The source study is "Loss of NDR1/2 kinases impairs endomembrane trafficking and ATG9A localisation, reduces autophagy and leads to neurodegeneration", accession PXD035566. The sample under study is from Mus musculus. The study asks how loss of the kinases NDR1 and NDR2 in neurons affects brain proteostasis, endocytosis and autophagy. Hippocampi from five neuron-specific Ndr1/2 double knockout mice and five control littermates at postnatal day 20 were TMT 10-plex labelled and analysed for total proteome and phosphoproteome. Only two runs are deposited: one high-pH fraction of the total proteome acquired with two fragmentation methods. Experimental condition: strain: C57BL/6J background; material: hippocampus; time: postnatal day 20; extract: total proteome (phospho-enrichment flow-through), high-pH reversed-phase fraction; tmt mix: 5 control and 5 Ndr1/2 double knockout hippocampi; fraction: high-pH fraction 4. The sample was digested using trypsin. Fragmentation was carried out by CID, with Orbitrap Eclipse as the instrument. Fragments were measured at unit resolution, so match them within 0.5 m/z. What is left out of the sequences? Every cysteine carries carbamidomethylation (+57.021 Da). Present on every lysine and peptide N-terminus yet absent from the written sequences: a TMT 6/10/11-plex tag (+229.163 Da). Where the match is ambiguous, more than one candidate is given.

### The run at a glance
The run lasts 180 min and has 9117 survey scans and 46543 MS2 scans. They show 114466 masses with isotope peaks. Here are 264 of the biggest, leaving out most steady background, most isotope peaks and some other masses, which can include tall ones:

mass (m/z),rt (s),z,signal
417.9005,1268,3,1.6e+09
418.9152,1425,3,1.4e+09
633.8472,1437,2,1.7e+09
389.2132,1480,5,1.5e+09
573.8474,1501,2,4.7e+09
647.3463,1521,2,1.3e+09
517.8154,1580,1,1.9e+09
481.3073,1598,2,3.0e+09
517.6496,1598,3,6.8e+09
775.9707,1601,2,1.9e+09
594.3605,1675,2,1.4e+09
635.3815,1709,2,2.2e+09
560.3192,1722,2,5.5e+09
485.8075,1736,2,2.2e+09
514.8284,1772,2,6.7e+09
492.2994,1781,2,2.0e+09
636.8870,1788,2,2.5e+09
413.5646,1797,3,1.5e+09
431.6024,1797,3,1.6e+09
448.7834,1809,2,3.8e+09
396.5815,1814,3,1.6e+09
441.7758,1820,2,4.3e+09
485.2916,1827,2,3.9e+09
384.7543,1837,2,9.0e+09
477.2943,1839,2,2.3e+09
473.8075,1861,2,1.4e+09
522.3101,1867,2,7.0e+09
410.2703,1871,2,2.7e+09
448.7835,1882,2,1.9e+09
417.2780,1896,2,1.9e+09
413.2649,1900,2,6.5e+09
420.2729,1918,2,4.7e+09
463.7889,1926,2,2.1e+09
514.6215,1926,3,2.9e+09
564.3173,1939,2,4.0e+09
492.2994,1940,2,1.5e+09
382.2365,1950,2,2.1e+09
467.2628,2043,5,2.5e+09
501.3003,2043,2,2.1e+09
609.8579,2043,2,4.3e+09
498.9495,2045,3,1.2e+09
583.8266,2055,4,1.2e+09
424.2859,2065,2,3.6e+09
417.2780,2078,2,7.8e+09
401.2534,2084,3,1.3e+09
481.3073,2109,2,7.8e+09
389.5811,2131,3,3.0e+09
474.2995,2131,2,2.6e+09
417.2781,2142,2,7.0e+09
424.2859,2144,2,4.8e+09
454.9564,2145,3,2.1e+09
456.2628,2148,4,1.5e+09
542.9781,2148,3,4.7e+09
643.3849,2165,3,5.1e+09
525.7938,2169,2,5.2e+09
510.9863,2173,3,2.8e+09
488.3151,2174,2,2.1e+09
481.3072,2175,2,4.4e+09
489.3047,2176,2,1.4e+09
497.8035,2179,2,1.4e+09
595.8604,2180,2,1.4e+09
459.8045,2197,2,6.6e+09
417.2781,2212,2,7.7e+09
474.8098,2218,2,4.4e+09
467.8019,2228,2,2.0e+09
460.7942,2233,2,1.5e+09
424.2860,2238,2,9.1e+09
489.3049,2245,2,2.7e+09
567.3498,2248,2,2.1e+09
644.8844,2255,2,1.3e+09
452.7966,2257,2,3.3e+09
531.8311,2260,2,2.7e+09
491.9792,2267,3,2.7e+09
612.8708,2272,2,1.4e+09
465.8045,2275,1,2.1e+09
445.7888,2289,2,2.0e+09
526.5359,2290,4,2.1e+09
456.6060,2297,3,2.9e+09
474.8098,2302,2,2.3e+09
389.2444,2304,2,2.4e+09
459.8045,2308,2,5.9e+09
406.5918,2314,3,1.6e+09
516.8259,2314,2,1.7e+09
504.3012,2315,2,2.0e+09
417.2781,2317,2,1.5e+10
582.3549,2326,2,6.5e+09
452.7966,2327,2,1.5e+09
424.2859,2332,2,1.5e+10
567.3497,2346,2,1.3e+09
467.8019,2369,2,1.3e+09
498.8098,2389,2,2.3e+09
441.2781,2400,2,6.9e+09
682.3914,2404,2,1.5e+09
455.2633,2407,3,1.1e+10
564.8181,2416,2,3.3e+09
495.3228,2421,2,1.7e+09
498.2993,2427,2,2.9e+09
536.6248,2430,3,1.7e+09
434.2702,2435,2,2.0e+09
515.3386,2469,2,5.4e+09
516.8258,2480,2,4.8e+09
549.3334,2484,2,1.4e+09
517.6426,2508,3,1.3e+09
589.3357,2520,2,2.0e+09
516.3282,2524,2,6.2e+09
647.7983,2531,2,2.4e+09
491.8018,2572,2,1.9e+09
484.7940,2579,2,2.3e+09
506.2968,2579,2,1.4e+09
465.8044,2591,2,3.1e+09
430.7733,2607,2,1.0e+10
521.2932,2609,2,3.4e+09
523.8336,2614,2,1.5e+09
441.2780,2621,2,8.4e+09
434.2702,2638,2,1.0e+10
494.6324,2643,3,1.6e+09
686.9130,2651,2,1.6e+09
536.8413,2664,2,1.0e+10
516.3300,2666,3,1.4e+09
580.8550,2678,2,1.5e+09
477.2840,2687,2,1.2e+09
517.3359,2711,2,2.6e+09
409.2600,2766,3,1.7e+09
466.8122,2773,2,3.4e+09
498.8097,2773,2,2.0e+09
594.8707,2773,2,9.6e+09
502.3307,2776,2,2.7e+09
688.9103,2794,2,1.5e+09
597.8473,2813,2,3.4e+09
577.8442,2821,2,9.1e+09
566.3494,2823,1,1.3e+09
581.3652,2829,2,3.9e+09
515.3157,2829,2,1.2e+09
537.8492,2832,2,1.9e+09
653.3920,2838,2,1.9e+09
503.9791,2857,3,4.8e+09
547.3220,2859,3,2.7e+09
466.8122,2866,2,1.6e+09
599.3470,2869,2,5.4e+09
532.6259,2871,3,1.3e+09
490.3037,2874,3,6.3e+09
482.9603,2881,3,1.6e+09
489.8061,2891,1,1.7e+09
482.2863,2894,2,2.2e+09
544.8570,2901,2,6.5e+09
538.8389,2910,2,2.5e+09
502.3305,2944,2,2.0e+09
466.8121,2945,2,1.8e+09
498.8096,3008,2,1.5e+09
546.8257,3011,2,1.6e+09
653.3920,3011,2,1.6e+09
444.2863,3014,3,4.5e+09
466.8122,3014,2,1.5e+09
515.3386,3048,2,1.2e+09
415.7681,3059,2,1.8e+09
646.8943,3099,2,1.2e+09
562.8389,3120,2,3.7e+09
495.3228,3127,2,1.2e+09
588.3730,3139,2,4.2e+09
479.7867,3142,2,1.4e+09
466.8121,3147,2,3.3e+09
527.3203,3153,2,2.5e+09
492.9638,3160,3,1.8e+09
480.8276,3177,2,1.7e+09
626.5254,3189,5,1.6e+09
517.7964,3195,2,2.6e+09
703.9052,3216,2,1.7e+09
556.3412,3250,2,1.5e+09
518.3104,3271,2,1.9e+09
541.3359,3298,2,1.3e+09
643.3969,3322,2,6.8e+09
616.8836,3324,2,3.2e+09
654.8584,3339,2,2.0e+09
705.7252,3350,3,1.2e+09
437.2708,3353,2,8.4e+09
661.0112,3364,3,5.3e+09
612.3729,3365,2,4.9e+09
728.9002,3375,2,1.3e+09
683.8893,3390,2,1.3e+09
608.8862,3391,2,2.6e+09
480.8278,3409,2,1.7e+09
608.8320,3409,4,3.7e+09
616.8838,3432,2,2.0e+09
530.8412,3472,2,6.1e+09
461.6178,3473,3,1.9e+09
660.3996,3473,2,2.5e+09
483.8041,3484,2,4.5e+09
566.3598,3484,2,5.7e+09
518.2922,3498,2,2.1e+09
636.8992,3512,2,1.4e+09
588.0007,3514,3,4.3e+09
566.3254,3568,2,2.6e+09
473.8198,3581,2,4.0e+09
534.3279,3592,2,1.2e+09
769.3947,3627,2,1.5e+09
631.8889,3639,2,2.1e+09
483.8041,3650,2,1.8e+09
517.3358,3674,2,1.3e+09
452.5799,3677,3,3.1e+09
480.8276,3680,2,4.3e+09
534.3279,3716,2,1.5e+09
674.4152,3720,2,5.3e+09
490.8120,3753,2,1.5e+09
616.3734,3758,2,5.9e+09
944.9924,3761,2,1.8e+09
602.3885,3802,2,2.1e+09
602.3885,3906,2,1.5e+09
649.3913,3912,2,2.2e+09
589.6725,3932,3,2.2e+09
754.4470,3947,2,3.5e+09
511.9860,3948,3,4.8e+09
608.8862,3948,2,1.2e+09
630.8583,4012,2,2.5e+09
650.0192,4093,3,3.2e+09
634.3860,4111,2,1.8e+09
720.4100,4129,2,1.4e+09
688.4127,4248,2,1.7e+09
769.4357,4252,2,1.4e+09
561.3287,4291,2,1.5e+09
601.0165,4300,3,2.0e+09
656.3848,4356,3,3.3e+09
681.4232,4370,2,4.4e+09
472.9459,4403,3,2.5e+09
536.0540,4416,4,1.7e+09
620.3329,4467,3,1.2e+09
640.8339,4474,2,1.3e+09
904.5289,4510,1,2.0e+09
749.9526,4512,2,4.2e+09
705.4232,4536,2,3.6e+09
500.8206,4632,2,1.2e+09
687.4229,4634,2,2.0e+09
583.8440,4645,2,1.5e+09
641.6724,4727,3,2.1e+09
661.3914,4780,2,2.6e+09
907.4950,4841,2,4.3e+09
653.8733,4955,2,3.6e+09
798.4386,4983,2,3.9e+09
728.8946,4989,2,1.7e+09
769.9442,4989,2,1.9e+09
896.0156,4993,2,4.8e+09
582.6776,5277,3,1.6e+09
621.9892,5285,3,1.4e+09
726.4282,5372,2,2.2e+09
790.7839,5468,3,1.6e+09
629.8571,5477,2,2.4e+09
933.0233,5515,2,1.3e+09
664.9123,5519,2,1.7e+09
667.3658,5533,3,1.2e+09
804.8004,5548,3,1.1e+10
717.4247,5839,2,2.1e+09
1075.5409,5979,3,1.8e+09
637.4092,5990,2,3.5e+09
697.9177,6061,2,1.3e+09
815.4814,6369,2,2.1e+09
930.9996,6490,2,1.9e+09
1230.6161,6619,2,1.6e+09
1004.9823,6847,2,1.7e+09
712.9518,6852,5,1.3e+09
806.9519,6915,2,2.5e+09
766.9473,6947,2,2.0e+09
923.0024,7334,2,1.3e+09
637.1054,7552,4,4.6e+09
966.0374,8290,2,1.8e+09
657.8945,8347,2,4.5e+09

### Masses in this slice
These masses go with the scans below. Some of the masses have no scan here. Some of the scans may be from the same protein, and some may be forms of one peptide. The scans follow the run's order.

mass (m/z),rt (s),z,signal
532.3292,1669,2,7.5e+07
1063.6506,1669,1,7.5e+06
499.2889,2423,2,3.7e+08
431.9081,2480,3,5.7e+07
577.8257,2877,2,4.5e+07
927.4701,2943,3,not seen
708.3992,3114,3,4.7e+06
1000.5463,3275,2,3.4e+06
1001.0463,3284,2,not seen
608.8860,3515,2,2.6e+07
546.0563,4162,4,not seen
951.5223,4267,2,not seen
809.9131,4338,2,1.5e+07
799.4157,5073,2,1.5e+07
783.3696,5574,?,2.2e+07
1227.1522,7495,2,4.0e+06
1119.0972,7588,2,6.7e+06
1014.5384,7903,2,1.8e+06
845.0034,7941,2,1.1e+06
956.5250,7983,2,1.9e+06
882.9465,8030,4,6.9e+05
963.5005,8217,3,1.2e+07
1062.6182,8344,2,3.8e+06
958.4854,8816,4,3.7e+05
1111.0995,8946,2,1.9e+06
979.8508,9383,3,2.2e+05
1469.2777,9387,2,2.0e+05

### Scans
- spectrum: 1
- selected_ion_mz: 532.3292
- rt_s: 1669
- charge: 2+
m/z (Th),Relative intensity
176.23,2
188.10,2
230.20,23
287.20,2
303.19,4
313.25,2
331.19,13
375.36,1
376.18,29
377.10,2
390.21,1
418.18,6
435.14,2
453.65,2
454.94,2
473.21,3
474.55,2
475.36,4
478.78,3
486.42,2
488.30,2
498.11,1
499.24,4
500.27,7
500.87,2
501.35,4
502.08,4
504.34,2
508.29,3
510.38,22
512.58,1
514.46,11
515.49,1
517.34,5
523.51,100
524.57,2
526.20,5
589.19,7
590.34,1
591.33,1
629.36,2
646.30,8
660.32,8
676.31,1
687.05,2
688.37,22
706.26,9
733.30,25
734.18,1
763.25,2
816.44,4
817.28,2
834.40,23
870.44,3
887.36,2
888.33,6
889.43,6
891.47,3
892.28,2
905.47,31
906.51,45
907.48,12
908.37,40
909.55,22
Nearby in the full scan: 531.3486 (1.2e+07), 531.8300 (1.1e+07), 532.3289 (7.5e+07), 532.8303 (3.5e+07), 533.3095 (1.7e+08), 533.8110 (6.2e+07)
Interpretation: AGGSSVK (0.90)
Protein: ubiquitinyl hydrolase 1 (Usp31, E9Q6Y8)
Assigned peaks: 523.51: p-H2O++ | 376.18: y1 | 688.37: b6 | 706.26: y5 | 660.32: a6 | 589.19: b5 | 502.08: b4 | 475.36: y2 | 377.10: y1 isotope | 590.34: b5 isotope

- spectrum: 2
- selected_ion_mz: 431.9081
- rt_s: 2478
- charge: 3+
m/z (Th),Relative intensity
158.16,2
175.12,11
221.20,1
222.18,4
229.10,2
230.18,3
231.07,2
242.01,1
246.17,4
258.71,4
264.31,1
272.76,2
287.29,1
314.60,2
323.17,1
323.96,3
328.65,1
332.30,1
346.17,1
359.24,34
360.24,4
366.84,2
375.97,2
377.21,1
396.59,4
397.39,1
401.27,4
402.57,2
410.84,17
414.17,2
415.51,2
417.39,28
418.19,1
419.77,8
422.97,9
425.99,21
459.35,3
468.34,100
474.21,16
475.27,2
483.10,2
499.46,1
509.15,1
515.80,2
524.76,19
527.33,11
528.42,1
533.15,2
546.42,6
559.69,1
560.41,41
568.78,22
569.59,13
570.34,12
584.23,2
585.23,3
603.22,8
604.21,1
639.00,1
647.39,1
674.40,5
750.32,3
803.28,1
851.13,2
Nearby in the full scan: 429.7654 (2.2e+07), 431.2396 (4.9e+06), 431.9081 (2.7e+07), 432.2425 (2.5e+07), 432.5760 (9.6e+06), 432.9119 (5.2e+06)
Interpretation: GRTFEDIAR (0.99)
Protein: Solute carrier family 2, facilitated glucose transporter member 3 (Slc2a3, P32037)
Assigned peaks: 468.34: b6++ | 560.41: b8++ | 359.24: y3 | 417.39: y7-H2O++ | 524.76: b7++ | 410.84: b5++ | 474.21: y4 | 527.33: b3-NH3 | 175.12: y1 | 603.22: y5 | 674.40: b4-NH3 | 246.17: y2 | 360.24: y3 isotope | 222.18: b2++ | 459.35: b6-H2O++ | 750.32: y6 | 158.16: y1-NH3 | 475.27: y4 isotope | 604.21: y5 isotope | 528.42: b3-NH3 isotope

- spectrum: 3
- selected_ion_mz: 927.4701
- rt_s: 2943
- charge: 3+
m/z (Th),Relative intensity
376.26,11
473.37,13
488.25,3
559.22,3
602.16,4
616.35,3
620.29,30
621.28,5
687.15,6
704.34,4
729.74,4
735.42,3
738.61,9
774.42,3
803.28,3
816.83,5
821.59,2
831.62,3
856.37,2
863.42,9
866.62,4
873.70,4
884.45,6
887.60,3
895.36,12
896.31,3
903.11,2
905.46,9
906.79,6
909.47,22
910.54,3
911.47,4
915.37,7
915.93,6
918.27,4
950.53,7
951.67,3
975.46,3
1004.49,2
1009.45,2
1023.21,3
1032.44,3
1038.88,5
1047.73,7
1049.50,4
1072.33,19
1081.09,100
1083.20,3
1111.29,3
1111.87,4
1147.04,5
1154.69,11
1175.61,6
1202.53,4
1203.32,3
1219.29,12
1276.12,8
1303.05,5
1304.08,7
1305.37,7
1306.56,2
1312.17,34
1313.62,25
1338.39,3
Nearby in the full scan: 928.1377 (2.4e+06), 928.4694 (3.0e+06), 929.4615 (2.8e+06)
Interpretation: NSGAGASGGSGSGENGRVVSQDFPK (0.99)
Protein: Glutamate receptor 1 (Gria1, P23818)
Assigned peaks: 1081.09: b22++ | 620.29: y3 | 1072.33: b22-H2O++ or b22-NH3++ | 473.37: y2 | 1219.29: y24++ | 376.26: y1 | 1154.69: b23++ | 738.61: y11++ or b16++ | 863.42: y5 | 1175.61: y23++ | 915.93: b19++ | 1147.04: y22++ | 621.28: y3 isotope | 816.83: b17++ | 1049.50: y7 | 774.42: b7 | 559.22: b4 | 735.42: y4 | 616.35: b5 | 488.25: b3 | 1032.44: b11 | 1083.20: y20++

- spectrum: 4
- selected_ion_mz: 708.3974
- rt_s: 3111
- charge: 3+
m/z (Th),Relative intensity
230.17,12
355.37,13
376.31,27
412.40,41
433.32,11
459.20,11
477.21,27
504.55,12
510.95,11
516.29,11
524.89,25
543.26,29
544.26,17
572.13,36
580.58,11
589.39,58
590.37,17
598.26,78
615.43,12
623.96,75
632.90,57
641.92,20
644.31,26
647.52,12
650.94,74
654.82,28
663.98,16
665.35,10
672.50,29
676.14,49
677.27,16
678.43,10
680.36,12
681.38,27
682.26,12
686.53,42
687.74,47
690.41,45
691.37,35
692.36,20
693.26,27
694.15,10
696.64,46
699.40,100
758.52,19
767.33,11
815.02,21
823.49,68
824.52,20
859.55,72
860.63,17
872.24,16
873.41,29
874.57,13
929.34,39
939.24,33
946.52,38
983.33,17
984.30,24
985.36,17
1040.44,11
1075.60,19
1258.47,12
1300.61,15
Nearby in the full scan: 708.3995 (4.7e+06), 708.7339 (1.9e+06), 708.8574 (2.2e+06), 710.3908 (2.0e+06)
Interpretation: SAALHNPQESPATLTK (0.99)
Protein: Reticulon-4 (Rtn4, Q99P72)
Assigned peaks: 623.96: b10-H2O++ | 650.94: y10++ | 859.55: y6 | 823.49: b6 | 589.39: b9++ | 632.90: b10++ | 412.40: b6++ | 946.52: y7 | 572.13: b4 | 672.50: b11-H2O++ | 477.21: y2 | 376.31: y1 | 681.38: b11++ or a5 | 524.89: b8++ | 815.02: b14-H2O++ | 641.92: y10-H2O++ | 824.52: b6 isotope | 1075.60: y8 | 758.52: b13-H2O++ | 860.63: y6 isotope | 1300.61: y10 | 355.37: b5++ | 459.20: b3 | 767.33: b13++ or y12-H2O++

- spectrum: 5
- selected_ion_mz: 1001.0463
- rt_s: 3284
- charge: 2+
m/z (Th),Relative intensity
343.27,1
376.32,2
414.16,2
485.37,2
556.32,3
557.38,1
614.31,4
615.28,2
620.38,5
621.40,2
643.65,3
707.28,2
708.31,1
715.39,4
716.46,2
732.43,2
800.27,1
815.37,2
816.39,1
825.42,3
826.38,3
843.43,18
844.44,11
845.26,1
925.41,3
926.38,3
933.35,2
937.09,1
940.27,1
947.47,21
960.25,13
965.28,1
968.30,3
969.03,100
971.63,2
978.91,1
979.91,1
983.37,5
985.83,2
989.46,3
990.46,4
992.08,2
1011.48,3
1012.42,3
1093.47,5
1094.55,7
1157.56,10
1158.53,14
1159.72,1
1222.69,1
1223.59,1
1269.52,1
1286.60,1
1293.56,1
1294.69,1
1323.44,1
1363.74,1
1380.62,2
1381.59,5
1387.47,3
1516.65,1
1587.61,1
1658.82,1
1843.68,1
Interpretation: LAAETQPAPN[+0.9840]ASPM[+15.9949]K (0.85); else anything else (0.15)
Protein: Voltage-dependent N-type calcium channel subunit alpha-1B (Cacna1b, O55017)
Assigned peaks: 843.43: b6 | 1158.53: y9 | 844.44: b6 isotope | 620.38: y3 | 1381.59: b12 | 715.39: b5 | 614.31: b4 | 990.46: y7 | 826.38: b6-NH3 | 825.42: b6-H2O | 1011.48: b8 | 643.65: y10++ | 485.37: b3 | 414.16: b2 | 992.08: p-H2O++ | 621.40: y3 isotope | 716.46: b5 isotope | 1159.72: y9 isotope

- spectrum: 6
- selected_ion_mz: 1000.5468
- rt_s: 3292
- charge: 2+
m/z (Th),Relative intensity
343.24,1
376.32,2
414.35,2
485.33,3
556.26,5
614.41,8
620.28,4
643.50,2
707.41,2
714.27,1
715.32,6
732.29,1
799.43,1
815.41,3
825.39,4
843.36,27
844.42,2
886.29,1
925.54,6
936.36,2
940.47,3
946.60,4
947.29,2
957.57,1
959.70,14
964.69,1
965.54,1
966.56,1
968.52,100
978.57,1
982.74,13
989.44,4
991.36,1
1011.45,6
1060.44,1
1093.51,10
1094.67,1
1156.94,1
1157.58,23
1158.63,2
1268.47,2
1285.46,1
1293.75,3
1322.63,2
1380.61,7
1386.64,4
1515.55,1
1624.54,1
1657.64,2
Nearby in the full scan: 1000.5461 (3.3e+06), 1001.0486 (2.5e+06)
Against scan 5, the neutral mass is about 1.00 Da lighter. Recurring here: that scan's b2, b3, b4, b5, b6, b8 and y3.
Interpretation: LAAETQPAPNASPM[+15.9949]K (0.99)
Protein: Voltage-dependent N-type calcium channel subunit alpha-1B (Cacna1b, O55017)
Assigned peaks: 843.36: b6 | 1157.58: y9 | 614.41: b4 | 1380.61: b12 | 715.32: b5 | 1011.45: b8 | 989.44: y7 | 1386.64: y11 | 620.28: y3 | 825.39: b6-H2O | 1293.75: b11 | 485.33: b3 | 815.41: a6 | 940.47: b7 | 707.41: y4 | 414.35: b2 | 1268.47: y10-NH3 | 1158.63: y9 isotope | 844.42: b6 isotope

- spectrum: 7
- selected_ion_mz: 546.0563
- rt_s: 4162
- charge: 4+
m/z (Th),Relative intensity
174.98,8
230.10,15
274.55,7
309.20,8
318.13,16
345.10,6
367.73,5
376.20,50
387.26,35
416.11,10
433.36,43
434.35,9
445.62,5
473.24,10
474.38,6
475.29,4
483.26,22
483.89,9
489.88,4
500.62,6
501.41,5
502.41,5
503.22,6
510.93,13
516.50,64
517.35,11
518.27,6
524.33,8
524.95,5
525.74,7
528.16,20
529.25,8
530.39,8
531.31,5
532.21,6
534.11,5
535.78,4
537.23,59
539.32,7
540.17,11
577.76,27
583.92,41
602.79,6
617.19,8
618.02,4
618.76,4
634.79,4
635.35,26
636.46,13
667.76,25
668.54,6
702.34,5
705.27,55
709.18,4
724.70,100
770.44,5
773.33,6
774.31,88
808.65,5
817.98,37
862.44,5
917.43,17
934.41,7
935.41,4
Interpretation: HVGYSYRLEIVSDGK (0.99)
Protein: Glutamate receptor 1 (Gria1, P23818)
Assigned peaks: 724.70: b10++ | 774.31: b11++ | 516.50: b11+++ | 705.27: y10++ | 376.20: y1 | 433.36: y2 | 583.92: b13+++ | 387.26: b5++ | 635.35: y4 | 667.76: b9++ | 318.13: y4++ | 636.46: y4 isotope | 416.11: y9+++ or y2-NH3 | 434.35: y2 isotope | 773.33: b5

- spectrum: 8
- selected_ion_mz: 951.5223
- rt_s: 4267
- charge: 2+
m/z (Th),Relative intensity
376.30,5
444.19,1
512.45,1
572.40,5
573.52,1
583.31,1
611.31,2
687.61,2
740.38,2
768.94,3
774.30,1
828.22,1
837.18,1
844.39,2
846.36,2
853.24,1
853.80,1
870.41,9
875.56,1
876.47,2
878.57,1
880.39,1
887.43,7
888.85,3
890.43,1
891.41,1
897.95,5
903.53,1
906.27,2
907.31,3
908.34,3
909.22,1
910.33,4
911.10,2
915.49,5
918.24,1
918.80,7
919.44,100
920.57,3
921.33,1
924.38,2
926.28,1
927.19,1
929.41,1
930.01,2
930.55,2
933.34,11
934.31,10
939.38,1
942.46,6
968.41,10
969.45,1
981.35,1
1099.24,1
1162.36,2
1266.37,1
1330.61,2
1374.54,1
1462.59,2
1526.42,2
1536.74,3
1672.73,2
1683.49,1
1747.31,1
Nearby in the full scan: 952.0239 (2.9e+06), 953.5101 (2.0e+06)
Interpretation: GPAGVELN[+0.9840]SM[+15.9949]QPVK (0.60); else anything else (0.40)
Protein: Solute carrier family 2, facilitated glucose transporter member 3 (Slc2a3, P32037), if the peptide is right
Assigned peaks: 968.41: b8 | 942.46: p-H2O++ | 572.40: y3 | 376.30: y1 | 1330.61: b11 | 740.38: b6 | 611.31: b5 | 969.45: b8 isotope | 573.52: y3 isotope

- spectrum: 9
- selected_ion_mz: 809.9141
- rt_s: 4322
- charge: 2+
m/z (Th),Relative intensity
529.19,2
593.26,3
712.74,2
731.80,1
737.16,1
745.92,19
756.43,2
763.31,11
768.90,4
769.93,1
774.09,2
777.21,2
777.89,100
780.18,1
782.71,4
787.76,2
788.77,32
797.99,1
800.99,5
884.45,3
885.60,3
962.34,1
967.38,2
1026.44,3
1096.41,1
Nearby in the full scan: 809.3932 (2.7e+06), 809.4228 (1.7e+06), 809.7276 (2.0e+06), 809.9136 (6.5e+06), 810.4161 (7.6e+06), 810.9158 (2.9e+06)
Interpretation: TM[+15.9949]DIFNEM[+15.9949]K (0.90)
Protein: Reticulon-4 (Rtn4, Q99P72)
Assigned peaks: 800.99: p-H2O++ | 1026.44: y6 | 593.26: b3

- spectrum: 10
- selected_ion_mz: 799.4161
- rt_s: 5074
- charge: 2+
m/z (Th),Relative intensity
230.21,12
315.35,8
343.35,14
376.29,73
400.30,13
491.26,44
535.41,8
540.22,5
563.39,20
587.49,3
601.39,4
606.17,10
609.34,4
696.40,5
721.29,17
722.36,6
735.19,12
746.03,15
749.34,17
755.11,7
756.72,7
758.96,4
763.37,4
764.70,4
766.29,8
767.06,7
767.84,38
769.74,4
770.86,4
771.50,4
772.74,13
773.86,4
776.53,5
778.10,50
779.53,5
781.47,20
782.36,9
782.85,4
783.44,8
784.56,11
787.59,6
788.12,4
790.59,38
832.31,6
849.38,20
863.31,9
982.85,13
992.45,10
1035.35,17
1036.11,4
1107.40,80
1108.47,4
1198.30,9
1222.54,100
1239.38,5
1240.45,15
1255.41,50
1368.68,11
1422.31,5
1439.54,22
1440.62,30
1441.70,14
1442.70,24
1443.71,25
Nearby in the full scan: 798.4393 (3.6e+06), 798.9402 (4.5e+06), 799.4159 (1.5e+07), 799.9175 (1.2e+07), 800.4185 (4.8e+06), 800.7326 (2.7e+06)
Interpretation: IGYWNEDDK (0.99)
Protein: Glutamate receptor 1 (Gria1, P23818)
Assigned peaks: 1222.54: b8 | 1107.40: b7 | 376.29: y1 | 1255.41: y8 | 491.26: y2 | 790.59: p-H2O++ | 849.38: y5 | 563.39: b3 | 1035.35: y6 | 749.34: b4 | 721.29: a4 | 343.35: b1 | 400.30: b2 | 735.19: y4 | 606.17: y3 | 992.45: b6 | 1198.30: y7 | 863.31: b5 | 535.41: a3 | 315.35: a1 | 832.31: y5-NH3 | 1108.47: b7 isotope

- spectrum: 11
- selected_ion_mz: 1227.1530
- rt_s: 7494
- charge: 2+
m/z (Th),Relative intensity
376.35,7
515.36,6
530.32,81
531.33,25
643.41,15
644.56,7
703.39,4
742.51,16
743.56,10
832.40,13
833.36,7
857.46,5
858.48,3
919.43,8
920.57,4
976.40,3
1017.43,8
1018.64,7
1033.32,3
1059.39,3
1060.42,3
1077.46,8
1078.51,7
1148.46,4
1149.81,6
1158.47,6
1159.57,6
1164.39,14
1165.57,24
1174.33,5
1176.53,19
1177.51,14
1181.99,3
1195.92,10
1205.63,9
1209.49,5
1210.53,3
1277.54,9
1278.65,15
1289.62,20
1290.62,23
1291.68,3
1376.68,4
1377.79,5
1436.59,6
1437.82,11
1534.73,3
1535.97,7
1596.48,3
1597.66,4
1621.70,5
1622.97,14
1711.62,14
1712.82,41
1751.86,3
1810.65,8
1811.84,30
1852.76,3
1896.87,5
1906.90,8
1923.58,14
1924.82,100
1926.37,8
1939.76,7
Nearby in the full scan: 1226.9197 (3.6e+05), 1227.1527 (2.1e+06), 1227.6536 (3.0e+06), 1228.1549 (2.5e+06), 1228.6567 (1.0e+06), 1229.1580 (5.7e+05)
Interpretation: VGESTESGTVIFCDVLPGK (0.99)
Protein: Ubiquitin carboxyl-terminal hydrolase CYLD (Cyld, Q80TQ2)
Assigned peaks: 530.32: y3 | 531.33: y3 isotope | 1289.62: b11 | 1176.53: b10 | 742.51: y5 | 643.41: y4 | 1177.51: b10 isotope | 1164.39: y8 | 1711.62: b14 | 832.40: b6 | 743.56: y5 isotope | 1277.54: y9 | 1077.46: b9 | 1906.90: b16-NH3 | 1017.43: y7 | 919.43: b7 | 833.36: b6 isotope | 644.56: y4 isotope | 1078.51: b9 isotope | 376.35: y1 | 1158.47: b10-H2O | 1436.59: b12 | 515.36: b3 | 857.46: y6 | 1621.70: y13 | 1148.46: a10 | 920.57: b7 isotope | 703.39: b5 | 1376.68: y10 | 976.40: b8 | 1059.39: b9-H2O | 858.48: y6 isotope | 1534.73: y12

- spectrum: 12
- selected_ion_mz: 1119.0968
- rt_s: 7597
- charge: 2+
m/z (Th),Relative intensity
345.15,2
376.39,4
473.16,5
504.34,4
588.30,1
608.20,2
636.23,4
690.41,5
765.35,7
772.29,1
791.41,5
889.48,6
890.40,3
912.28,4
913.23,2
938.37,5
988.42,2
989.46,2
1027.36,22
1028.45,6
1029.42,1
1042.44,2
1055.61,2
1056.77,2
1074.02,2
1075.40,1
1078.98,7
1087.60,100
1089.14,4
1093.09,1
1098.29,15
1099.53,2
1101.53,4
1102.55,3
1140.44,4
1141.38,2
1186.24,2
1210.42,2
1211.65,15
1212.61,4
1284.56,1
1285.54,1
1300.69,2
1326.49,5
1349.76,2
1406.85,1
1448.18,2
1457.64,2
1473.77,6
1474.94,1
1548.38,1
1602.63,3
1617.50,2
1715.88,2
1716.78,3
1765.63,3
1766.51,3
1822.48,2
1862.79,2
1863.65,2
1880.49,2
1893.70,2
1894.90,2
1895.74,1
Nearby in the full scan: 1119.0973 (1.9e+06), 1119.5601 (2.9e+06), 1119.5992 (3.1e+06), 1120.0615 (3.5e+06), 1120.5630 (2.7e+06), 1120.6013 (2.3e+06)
Interpretation: LWGTSDVVQEIQEM[+15.9949]K (0.90)
Protein: Solute carrier family 2, facilitated glucose transporter member 3 (Slc2a3, P32037)
Assigned peaks: 1087.60: b8 | 889.48: b6 | 376.39: y1 | 890.40: b6 isotope

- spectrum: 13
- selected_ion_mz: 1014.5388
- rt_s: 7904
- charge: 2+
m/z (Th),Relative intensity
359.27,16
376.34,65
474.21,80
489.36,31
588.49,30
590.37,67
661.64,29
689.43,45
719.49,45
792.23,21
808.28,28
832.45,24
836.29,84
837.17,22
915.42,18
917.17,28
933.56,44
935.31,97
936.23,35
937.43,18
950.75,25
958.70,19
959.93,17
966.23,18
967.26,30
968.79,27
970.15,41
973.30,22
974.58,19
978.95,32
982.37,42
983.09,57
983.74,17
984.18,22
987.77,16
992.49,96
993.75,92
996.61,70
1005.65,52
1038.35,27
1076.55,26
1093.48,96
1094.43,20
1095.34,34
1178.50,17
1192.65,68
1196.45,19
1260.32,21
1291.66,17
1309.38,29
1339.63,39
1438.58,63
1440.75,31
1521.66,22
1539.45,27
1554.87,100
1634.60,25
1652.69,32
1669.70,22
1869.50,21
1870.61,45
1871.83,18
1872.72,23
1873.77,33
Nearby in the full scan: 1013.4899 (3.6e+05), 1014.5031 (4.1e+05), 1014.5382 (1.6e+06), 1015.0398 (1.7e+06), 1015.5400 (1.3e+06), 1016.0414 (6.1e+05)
Interpretation: EDNTFVCTLETLK (0.99)
Protein: BTB/POZ domain-containing protein KCTD4 (Kctd4, Q9D7X1)
Assigned peaks: 1554.87: y11 | 935.31: b6 | 1093.48: y7 | 836.29: b5 | 474.21: b2 | 1192.65: y8 | 590.37: y3 | 376.34: y1 | 1438.58: b10 | 1005.65: p-H2O++ | 689.43: b4 | 719.49: y4 | 933.56: y6 | 1339.63: y9 | 936.23: b6 isotope | 1095.34: b7 | 1652.69: b12 | 489.36: y2 | 1440.75: y10 | 588.49: b3 | 1309.38: b9 | 808.28: a5 | 1539.45: b11 | 1076.55: y7-NH3 | 1634.60: b12-H2O | 832.45: y5 | 1521.66: b11-H2O | 1669.70: y12 | 837.17: b5 isotope | 1094.43: y7 isotope | 1196.45: b8 | 915.42: y6-H2O | 1178.50: b8-H2O | 1291.66: b9-H2O | 359.27: b1

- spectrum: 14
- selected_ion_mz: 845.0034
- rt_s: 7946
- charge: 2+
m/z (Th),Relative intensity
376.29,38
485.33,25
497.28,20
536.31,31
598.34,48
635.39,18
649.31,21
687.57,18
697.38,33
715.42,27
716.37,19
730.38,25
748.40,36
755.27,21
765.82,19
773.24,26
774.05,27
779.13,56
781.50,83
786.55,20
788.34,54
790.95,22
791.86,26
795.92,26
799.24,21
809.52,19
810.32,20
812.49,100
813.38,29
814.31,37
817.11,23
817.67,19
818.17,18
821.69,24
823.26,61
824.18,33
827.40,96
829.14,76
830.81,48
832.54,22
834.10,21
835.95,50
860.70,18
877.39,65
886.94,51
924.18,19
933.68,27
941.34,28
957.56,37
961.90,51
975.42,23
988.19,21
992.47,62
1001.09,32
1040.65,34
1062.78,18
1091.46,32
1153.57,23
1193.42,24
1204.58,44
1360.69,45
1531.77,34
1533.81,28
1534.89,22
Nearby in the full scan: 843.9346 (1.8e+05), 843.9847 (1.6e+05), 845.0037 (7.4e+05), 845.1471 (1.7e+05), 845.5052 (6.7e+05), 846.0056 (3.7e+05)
Interpretation: VGVLVDEVICK (0.99)
Protein: SLIT and NTRK-like protein 5 (Slitrk5, Q810B7)
Assigned peaks: 812.49: b6 | 877.39: y5 | 992.47: y6 | 835.95: p-H2O++ | 598.34: b4 | 1360.69: y10 | 1204.58: y8 | 376.29: y1 | 748.40: y4 | 1040.65: b8 | 697.38: b5 | 1091.46: y7 | 536.31: y2 | 813.38: b6 isotope | 730.38: y4-H2O | 485.33: b3 | 1153.57: b9 | 975.42: y6-NH3 | 649.31: y3

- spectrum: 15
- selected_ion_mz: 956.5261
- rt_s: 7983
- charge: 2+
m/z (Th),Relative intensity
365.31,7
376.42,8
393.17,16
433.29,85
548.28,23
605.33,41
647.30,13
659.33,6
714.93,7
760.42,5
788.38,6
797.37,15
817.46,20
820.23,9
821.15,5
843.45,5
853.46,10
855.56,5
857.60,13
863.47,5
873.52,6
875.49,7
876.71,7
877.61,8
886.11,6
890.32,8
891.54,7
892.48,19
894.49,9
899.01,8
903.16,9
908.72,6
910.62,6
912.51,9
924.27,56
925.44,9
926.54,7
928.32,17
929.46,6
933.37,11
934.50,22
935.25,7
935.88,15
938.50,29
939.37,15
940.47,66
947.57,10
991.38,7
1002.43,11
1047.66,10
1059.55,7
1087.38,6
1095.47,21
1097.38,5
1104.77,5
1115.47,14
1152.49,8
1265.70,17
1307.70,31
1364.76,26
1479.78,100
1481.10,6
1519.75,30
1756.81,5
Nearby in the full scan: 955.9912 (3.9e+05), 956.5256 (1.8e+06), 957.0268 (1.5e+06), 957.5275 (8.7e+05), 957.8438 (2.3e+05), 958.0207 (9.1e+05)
Interpretation: YPDTFLEGIVN[+0.9840]GK (0.99)
Protein: BTB/POZ domain-containing protein KCTD4 (Kctd4, Q9D7X1)
Assigned peaks: 1479.78: b11 | 433.29: y2 | 605.33: b3 | 1307.70: y10 | 1519.75: y12 | 938.50: a6 | 1364.76: b10 | 548.28: y3 | 1095.47: b7 | 817.46: y6 | 1265.70: b9 | 393.17: b1 | 647.30: y4 | 853.46: b5 | 947.57: p-H2O++ | 376.42: y1 | 1152.49: b8 | 365.31: a1 | 1059.55: y8 | 760.42: y5

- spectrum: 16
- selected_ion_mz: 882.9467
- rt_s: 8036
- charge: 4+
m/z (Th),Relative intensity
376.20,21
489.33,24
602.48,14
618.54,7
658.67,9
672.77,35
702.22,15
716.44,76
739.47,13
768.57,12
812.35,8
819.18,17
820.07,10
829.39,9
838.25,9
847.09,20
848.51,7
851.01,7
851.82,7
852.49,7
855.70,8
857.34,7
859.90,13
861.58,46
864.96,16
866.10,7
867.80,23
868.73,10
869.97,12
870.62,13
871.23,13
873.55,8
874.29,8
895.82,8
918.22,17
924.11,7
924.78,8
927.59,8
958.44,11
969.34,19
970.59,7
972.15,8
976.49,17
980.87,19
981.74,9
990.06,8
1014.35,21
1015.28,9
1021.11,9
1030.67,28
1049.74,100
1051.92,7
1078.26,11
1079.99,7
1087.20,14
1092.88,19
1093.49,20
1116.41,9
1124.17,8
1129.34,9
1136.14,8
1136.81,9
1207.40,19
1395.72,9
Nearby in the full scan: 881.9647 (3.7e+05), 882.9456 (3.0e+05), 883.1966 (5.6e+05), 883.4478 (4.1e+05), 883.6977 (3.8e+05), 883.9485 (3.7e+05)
Interpretation: DGTCGVVCEHSPFDGIVLVQCTEHLLK (0.99)
Protein: Choline O-acetyltransferase (Chat, Q03059)
Assigned peaks: 1049.74: y16++ | 716.44: b11++ | 672.77: b10++ | 1030.67: b17++ | 489.33: y2 | 376.20: y1 | 1014.35: b25+++ | 1093.49: y17++ | 1207.40: b9 | 980.87: b16++ | 969.34: y6 | 918.22: b7 | 819.18: b6 | 976.49: b24+++ | 702.22: b5-H2O | 1087.20: b18++ | 602.48: y3 | 871.23: y20+++ | 739.47: y4 | 869.97: y13++ | 820.07: b6 isotope | 838.25: b13++ | 829.39: b13-H2O++ | 1129.34: y7 | 1395.72: b23++ | 1136.81: b19++ | 927.59: y14++ | 924.78: b15++ | 895.82: b14++ | 1051.92: b26+++

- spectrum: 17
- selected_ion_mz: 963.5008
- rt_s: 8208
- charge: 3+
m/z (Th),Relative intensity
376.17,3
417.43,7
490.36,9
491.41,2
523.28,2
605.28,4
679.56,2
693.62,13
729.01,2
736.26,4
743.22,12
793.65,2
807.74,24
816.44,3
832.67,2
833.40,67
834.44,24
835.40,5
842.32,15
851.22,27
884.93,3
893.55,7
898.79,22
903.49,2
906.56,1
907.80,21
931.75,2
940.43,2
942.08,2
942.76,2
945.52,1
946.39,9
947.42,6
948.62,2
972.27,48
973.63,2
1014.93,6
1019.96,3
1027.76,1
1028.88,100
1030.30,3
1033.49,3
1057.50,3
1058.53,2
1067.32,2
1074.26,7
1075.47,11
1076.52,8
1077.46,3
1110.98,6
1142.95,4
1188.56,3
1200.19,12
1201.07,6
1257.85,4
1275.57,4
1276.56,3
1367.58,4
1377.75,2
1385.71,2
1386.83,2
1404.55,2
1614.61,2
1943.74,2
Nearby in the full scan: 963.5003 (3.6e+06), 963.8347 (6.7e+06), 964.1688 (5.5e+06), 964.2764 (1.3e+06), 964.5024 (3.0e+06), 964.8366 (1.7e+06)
Interpretation: IREYFGGFGEVESIELPMDNK (0.99)
Protein: Heterogeneous nuclear ribonucleoprotein D0 (Hnrnpd, Q60668)
Assigned peaks: 1028.88: b16++ | 833.40: y5 | 972.27: b15++ | 851.22: b13++ | 834.44: y5 isotope | 807.74: b12++ or y12-H2O++ | 898.79: b14-H2O++ or b14-NH3++ | 907.80: b14++ | 842.32: b13-NH3++ or b13-H2O++ | 693.62: b10++ | 1200.19: b19++ | 743.22: b11++ or y11-H2O++ | 1075.47: y7 | 490.36: y2 | 946.39: y6 | 1076.52: y7 isotope | 417.43: y5++ | 1367.58: b10-H2O | 1275.57: y9 | 605.28: y3 | 736.26: y4 | 1276.56: y9 isotope | 1057.50: y7-H2O | 1188.56: y8 | 376.17: y1 | 816.44: y5-NH3 | 1385.71: b10 | 1404.55: y10 | 491.41: y2 isotope

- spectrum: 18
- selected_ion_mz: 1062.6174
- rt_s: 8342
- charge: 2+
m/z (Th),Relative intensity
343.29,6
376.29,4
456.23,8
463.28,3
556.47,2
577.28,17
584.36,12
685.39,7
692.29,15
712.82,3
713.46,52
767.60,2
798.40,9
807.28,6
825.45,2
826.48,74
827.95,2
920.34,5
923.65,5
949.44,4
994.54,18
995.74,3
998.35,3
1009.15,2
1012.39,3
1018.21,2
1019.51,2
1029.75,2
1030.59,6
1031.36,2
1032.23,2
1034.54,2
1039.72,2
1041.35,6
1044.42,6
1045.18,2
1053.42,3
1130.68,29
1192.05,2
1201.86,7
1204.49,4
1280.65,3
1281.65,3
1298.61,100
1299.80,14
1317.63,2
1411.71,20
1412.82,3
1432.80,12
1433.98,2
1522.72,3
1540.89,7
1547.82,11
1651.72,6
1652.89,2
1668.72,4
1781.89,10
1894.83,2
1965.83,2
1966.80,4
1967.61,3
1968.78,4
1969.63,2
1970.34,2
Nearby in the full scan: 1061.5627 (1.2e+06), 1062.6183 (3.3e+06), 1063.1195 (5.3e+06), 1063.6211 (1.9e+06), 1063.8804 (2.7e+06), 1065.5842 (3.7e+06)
Interpretation: ILQELPAPLLDDNSK (0.99)
Protein: Elongator complex protein 4 (Elp4, Q9ER73)
Assigned peaks: 1298.61: y10 | 826.48: b5 | 713.46: b4 | 1130.68: y8 | 1411.71: y11 | 994.54: b7 | 577.28: y3 | 692.29: y4 | 1432.80: b11 | 584.36: b3 | 1547.82: b12 | 1781.89: y14 | 798.40: a5 | 456.23: b2 | 685.39: a4 | 1540.89: y12 | 807.28: y5 | 343.29: b1 | 1651.72: y13-NH3 | 920.34: y6 | 923.65: b6 | 1668.72: y13 | 376.29: y1 | 1281.65: y10-NH3 | 1522.72: y12-H2O | 1412.82: y11 isotope | 1280.65: y10-H2O | 463.28: y2 | 1433.98: b11 isotope | 1317.63: b10 | 1652.89: y13-NH3 isotope

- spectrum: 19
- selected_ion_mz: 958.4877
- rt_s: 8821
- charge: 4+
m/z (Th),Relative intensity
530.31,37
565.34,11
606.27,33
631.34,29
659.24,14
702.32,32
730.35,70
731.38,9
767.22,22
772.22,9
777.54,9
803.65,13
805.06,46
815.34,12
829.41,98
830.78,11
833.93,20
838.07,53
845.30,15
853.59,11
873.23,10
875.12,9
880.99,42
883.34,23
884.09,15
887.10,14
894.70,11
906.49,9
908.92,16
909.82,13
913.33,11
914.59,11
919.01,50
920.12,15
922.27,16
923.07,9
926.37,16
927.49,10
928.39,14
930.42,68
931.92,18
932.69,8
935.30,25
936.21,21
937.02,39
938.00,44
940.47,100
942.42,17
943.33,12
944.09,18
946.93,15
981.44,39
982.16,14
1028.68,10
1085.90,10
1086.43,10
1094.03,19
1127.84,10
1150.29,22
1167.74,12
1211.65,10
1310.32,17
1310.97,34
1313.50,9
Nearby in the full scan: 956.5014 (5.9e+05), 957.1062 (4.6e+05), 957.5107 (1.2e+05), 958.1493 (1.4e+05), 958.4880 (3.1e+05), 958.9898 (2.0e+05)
Interpretation: IYLEENYERINVPVPQFGGGDPADIIHDFQR (0.90)
Protein: Integral membrane protein 2C (Itm2c, Q91VK4)
Assigned peaks: 730.35: b4-H2O | 981.44: b14++ | 1310.97: b21++ | 606.27: y10++ | 702.32: y5 | 935.30: y17++ | 833.93: b11++ | 1094.03: b16++ | 887.10: y16++ | 928.39: y7 | 815.34: y6 | 1167.74: b17++ | 565.34: y4 | 1211.65: y10 | 731.38: b4-H2O isotope

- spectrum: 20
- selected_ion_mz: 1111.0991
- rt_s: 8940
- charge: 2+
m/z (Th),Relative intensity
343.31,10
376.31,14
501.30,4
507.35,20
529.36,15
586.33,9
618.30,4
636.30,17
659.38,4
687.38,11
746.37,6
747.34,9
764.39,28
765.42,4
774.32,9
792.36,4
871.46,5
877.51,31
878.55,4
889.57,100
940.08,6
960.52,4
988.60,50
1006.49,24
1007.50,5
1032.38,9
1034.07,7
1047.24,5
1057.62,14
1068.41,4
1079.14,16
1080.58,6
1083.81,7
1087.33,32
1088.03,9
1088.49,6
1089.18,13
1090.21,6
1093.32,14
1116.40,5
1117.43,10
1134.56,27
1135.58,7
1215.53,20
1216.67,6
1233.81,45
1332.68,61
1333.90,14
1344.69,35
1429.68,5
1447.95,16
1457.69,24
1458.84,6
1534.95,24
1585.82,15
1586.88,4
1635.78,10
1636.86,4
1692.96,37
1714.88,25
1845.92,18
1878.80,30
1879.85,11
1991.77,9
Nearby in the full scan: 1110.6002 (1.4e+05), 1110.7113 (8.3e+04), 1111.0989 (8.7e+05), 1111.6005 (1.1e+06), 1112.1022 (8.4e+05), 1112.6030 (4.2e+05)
Relative to scan 12, the neutral mass is about 16.00 Da lighter. Recurring here: that scan's b6, b8 and y1.
Interpretation: LWGTSDVVQEIQEMK (0.99)
Protein: Solute carrier family 2, facilitated glucose transporter member 3 (Slc2a3, P32037)
Assigned peaks: 889.57: b6 | 1332.68: y9 | 988.60: b7 | 1233.81: y8 | 1692.96: y13 | 1344.69: b10 | 1087.33: b8 | 877.51: y5 | 1878.80: y14 | 764.39: y4 | 1134.56: y7 | 1714.88: b13 | 1006.49: y6 | 1534.95: y11 | 1457.69: b11 | 1215.53: b9 | 507.35: y2 | 1845.92: b14 | 636.30: y3 | 1447.95: y10 | 529.36: b2 | 1585.82: b12 | 376.31: y1 | 687.38: b4 | 1879.85: y14 isotope | 1635.78: y12 | 343.31: b1 | 1117.43: y7-NH3 | 774.32: b5 | 586.33: b3 | 747.34: y4-NH3 | 1135.58: y7 isotope | 940.08: y14++ | 1458.84: b11 isotope | 1116.40: y7-H2O | 871.46: b6-H2O | 1007.50: y6 isotope | 501.30: a2 | 878.55: y5 isotope | 1586.88: b12 isotope | 960.52: a7 | 765.42: y4 isotope | 659.38: a4 | 1636.86: y12 isotope | 618.30: y3-H2O

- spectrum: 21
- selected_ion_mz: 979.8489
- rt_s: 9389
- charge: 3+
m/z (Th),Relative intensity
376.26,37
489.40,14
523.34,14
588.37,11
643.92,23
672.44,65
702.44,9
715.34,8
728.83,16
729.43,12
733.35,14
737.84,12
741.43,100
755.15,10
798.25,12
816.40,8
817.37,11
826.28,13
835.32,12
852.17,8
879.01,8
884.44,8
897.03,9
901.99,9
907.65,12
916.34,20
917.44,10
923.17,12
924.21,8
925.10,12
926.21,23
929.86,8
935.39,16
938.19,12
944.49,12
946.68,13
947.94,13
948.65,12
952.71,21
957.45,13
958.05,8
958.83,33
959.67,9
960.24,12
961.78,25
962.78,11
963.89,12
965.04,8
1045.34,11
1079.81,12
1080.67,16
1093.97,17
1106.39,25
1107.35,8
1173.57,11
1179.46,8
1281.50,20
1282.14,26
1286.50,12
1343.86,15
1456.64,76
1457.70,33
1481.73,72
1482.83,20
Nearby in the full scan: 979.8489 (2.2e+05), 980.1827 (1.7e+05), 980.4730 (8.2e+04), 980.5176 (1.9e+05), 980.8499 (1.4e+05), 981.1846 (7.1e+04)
Interpretation: LMDLDVEQLGIPEQEYSCVIK (0.99)
Protein: Proliferating cell nuclear antigen (Pcna, P17918)
Assigned peaks: 741.43: y10++ | 1456.64: b11 | 1481.73: y10 | 672.44: b10++ | 376.26: y1 | 1457.70: b11 isotope | 1281.50: b20++ | 916.34: b6 | 1482.83: y10 isotope | 728.83: b11++ | 1343.86: b10 | 489.40: y2 | 826.28: y12++ | 835.32: y5 | 798.25: y11++ | 1286.50: b9 | 1173.57: b8 | 588.37: y3 | 1045.34: b7 | 917.44: b6 isotope | 897.03: b14-H2O++ | 702.44: b4

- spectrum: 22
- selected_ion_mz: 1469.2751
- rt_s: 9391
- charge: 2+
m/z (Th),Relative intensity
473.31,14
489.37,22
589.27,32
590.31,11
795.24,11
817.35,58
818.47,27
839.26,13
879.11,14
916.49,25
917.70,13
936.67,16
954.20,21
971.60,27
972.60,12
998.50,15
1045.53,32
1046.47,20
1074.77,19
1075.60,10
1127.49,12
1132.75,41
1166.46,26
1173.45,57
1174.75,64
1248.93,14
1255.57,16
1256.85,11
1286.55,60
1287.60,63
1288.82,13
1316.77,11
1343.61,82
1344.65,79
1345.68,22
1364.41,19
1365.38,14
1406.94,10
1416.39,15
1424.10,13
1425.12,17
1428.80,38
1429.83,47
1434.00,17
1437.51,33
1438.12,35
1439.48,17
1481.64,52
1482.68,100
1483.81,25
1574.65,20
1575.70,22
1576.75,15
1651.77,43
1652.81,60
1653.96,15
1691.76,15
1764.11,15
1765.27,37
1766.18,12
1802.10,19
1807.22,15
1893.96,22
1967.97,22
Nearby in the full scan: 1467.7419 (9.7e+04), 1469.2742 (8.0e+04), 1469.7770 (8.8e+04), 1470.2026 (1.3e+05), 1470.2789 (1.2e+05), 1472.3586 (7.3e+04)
Same neutral mass as scan 21, at another charge and at about the same time. The peaks in common include that scan's b6, b7, b8, b9, b10, y2 and y10.
Interpretation: LMDLDVEQLGIPEQEYSCVIK (0.99)
Protein: Proliferating cell nuclear antigen (Pcna, P17918)
Assigned peaks: 1343.61: b10 | 1344.65: b10 isotope | 1286.55: b9 | 817.35: b5 | 1173.45: b8 | 1481.64: y10 | 1651.77: y12 | 1045.53: b7 | 589.27: b3 | 818.47: b5 isotope | 916.49: b6 | 489.37: y2 | 1046.47: b7 isotope | 1255.57: y8 | 998.50: y6 | 1127.49: y7 | 590.31: b3 isotope

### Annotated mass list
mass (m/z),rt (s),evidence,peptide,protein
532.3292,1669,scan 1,AGGSSVK,Usp31
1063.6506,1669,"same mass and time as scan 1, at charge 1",AGGSSVK,Usp31
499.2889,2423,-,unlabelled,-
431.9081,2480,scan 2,GRTFEDIAR,Slc2a3
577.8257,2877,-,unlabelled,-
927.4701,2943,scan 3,NSGAGASGGSGSGENGRVVSQDFPK,Gria1
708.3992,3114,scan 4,SAALHNPQESPATLTK,Rtn4
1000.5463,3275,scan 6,LAAETQPAPNASPM[+15.9949]K,Cacna1b
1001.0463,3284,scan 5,LAAETQPAPN[+0.9840]ASPM[+15.9949]K,Cacna1b
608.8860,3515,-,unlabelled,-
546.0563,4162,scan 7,HVGYSYRLEIVSDGK,Gria1
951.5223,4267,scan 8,GPAGVELN[+0.9840]SM[+15.9949]QPVK (uncertain),"Slc2a3, if the peptide is right"
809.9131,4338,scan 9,TM[+15.9949]DIFNEM[+15.9949]K,Rtn4
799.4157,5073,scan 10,IGYWNEDDK,Gria1
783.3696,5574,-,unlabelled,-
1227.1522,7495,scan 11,VGESTESGTVIFCDVLPGK,Cyld
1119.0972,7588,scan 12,LWGTSDVVQEIQEM[+15.9949]K,Slc2a3
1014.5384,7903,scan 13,EDNTFVCTLETLK,Kctd4
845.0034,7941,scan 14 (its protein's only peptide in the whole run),VGVLVDEVICK,Slitrk5 (rests on one peptide)
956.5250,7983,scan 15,YPDTFLEGIVN[+0.9840]GK,Kctd4
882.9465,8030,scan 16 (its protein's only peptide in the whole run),DGTCGVVCEHSPFDGIVLVQCTEHLLK,Chat (rests on one peptide)
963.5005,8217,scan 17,IREYFGGFGEVESIELPMDNK,Hnrnpd
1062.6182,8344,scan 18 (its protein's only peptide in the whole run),ILQELPAPLLDDNSK,Elp4 (rests on one peptide)
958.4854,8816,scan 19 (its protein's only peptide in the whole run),IYLEENYERINVPVPQFGGGDPADIIHDFQR,Itm2c (rests on one peptide)
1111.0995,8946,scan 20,LWGTSDVVQEIQEMK,Slc2a3
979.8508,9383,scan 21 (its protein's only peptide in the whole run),LMDLDVEQLGIPEQEYSCVIK,Pcna (rests on one peptide)
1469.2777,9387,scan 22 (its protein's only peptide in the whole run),LMDLDVEQLGIPEQEYSCVIK,Pcna (rests on one peptide)

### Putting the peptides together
- Scans 2, 12 and 20: 2 peptides of Solute carrier family 2, facilitated glucose transporter member 3 (Slc2a3, P32037). These scans cover residues 229-243 and 455-463 of its 493 residues. Scan 8 may belong here too.
- Scans 3, 7 and 10: 3 peptides of Glutamate receptor 1 (Gria1, P23818). These scans cover residues 379-387, 449-463 and 862-886 of its 907 residues.
- Scans 4 and 9: 2 peptides of Reticulon-4 (Rtn4, Q99P72). These scans cover residues 320-335 and 348-356 of its 1162 residues.
- Scans 13 and 15: 2 peptides of BTB/POZ domain-containing protein KCTD4 (Kctd4, Q9D7X1). These scans cover residues 54-66 and 212-224 of its 259 residues.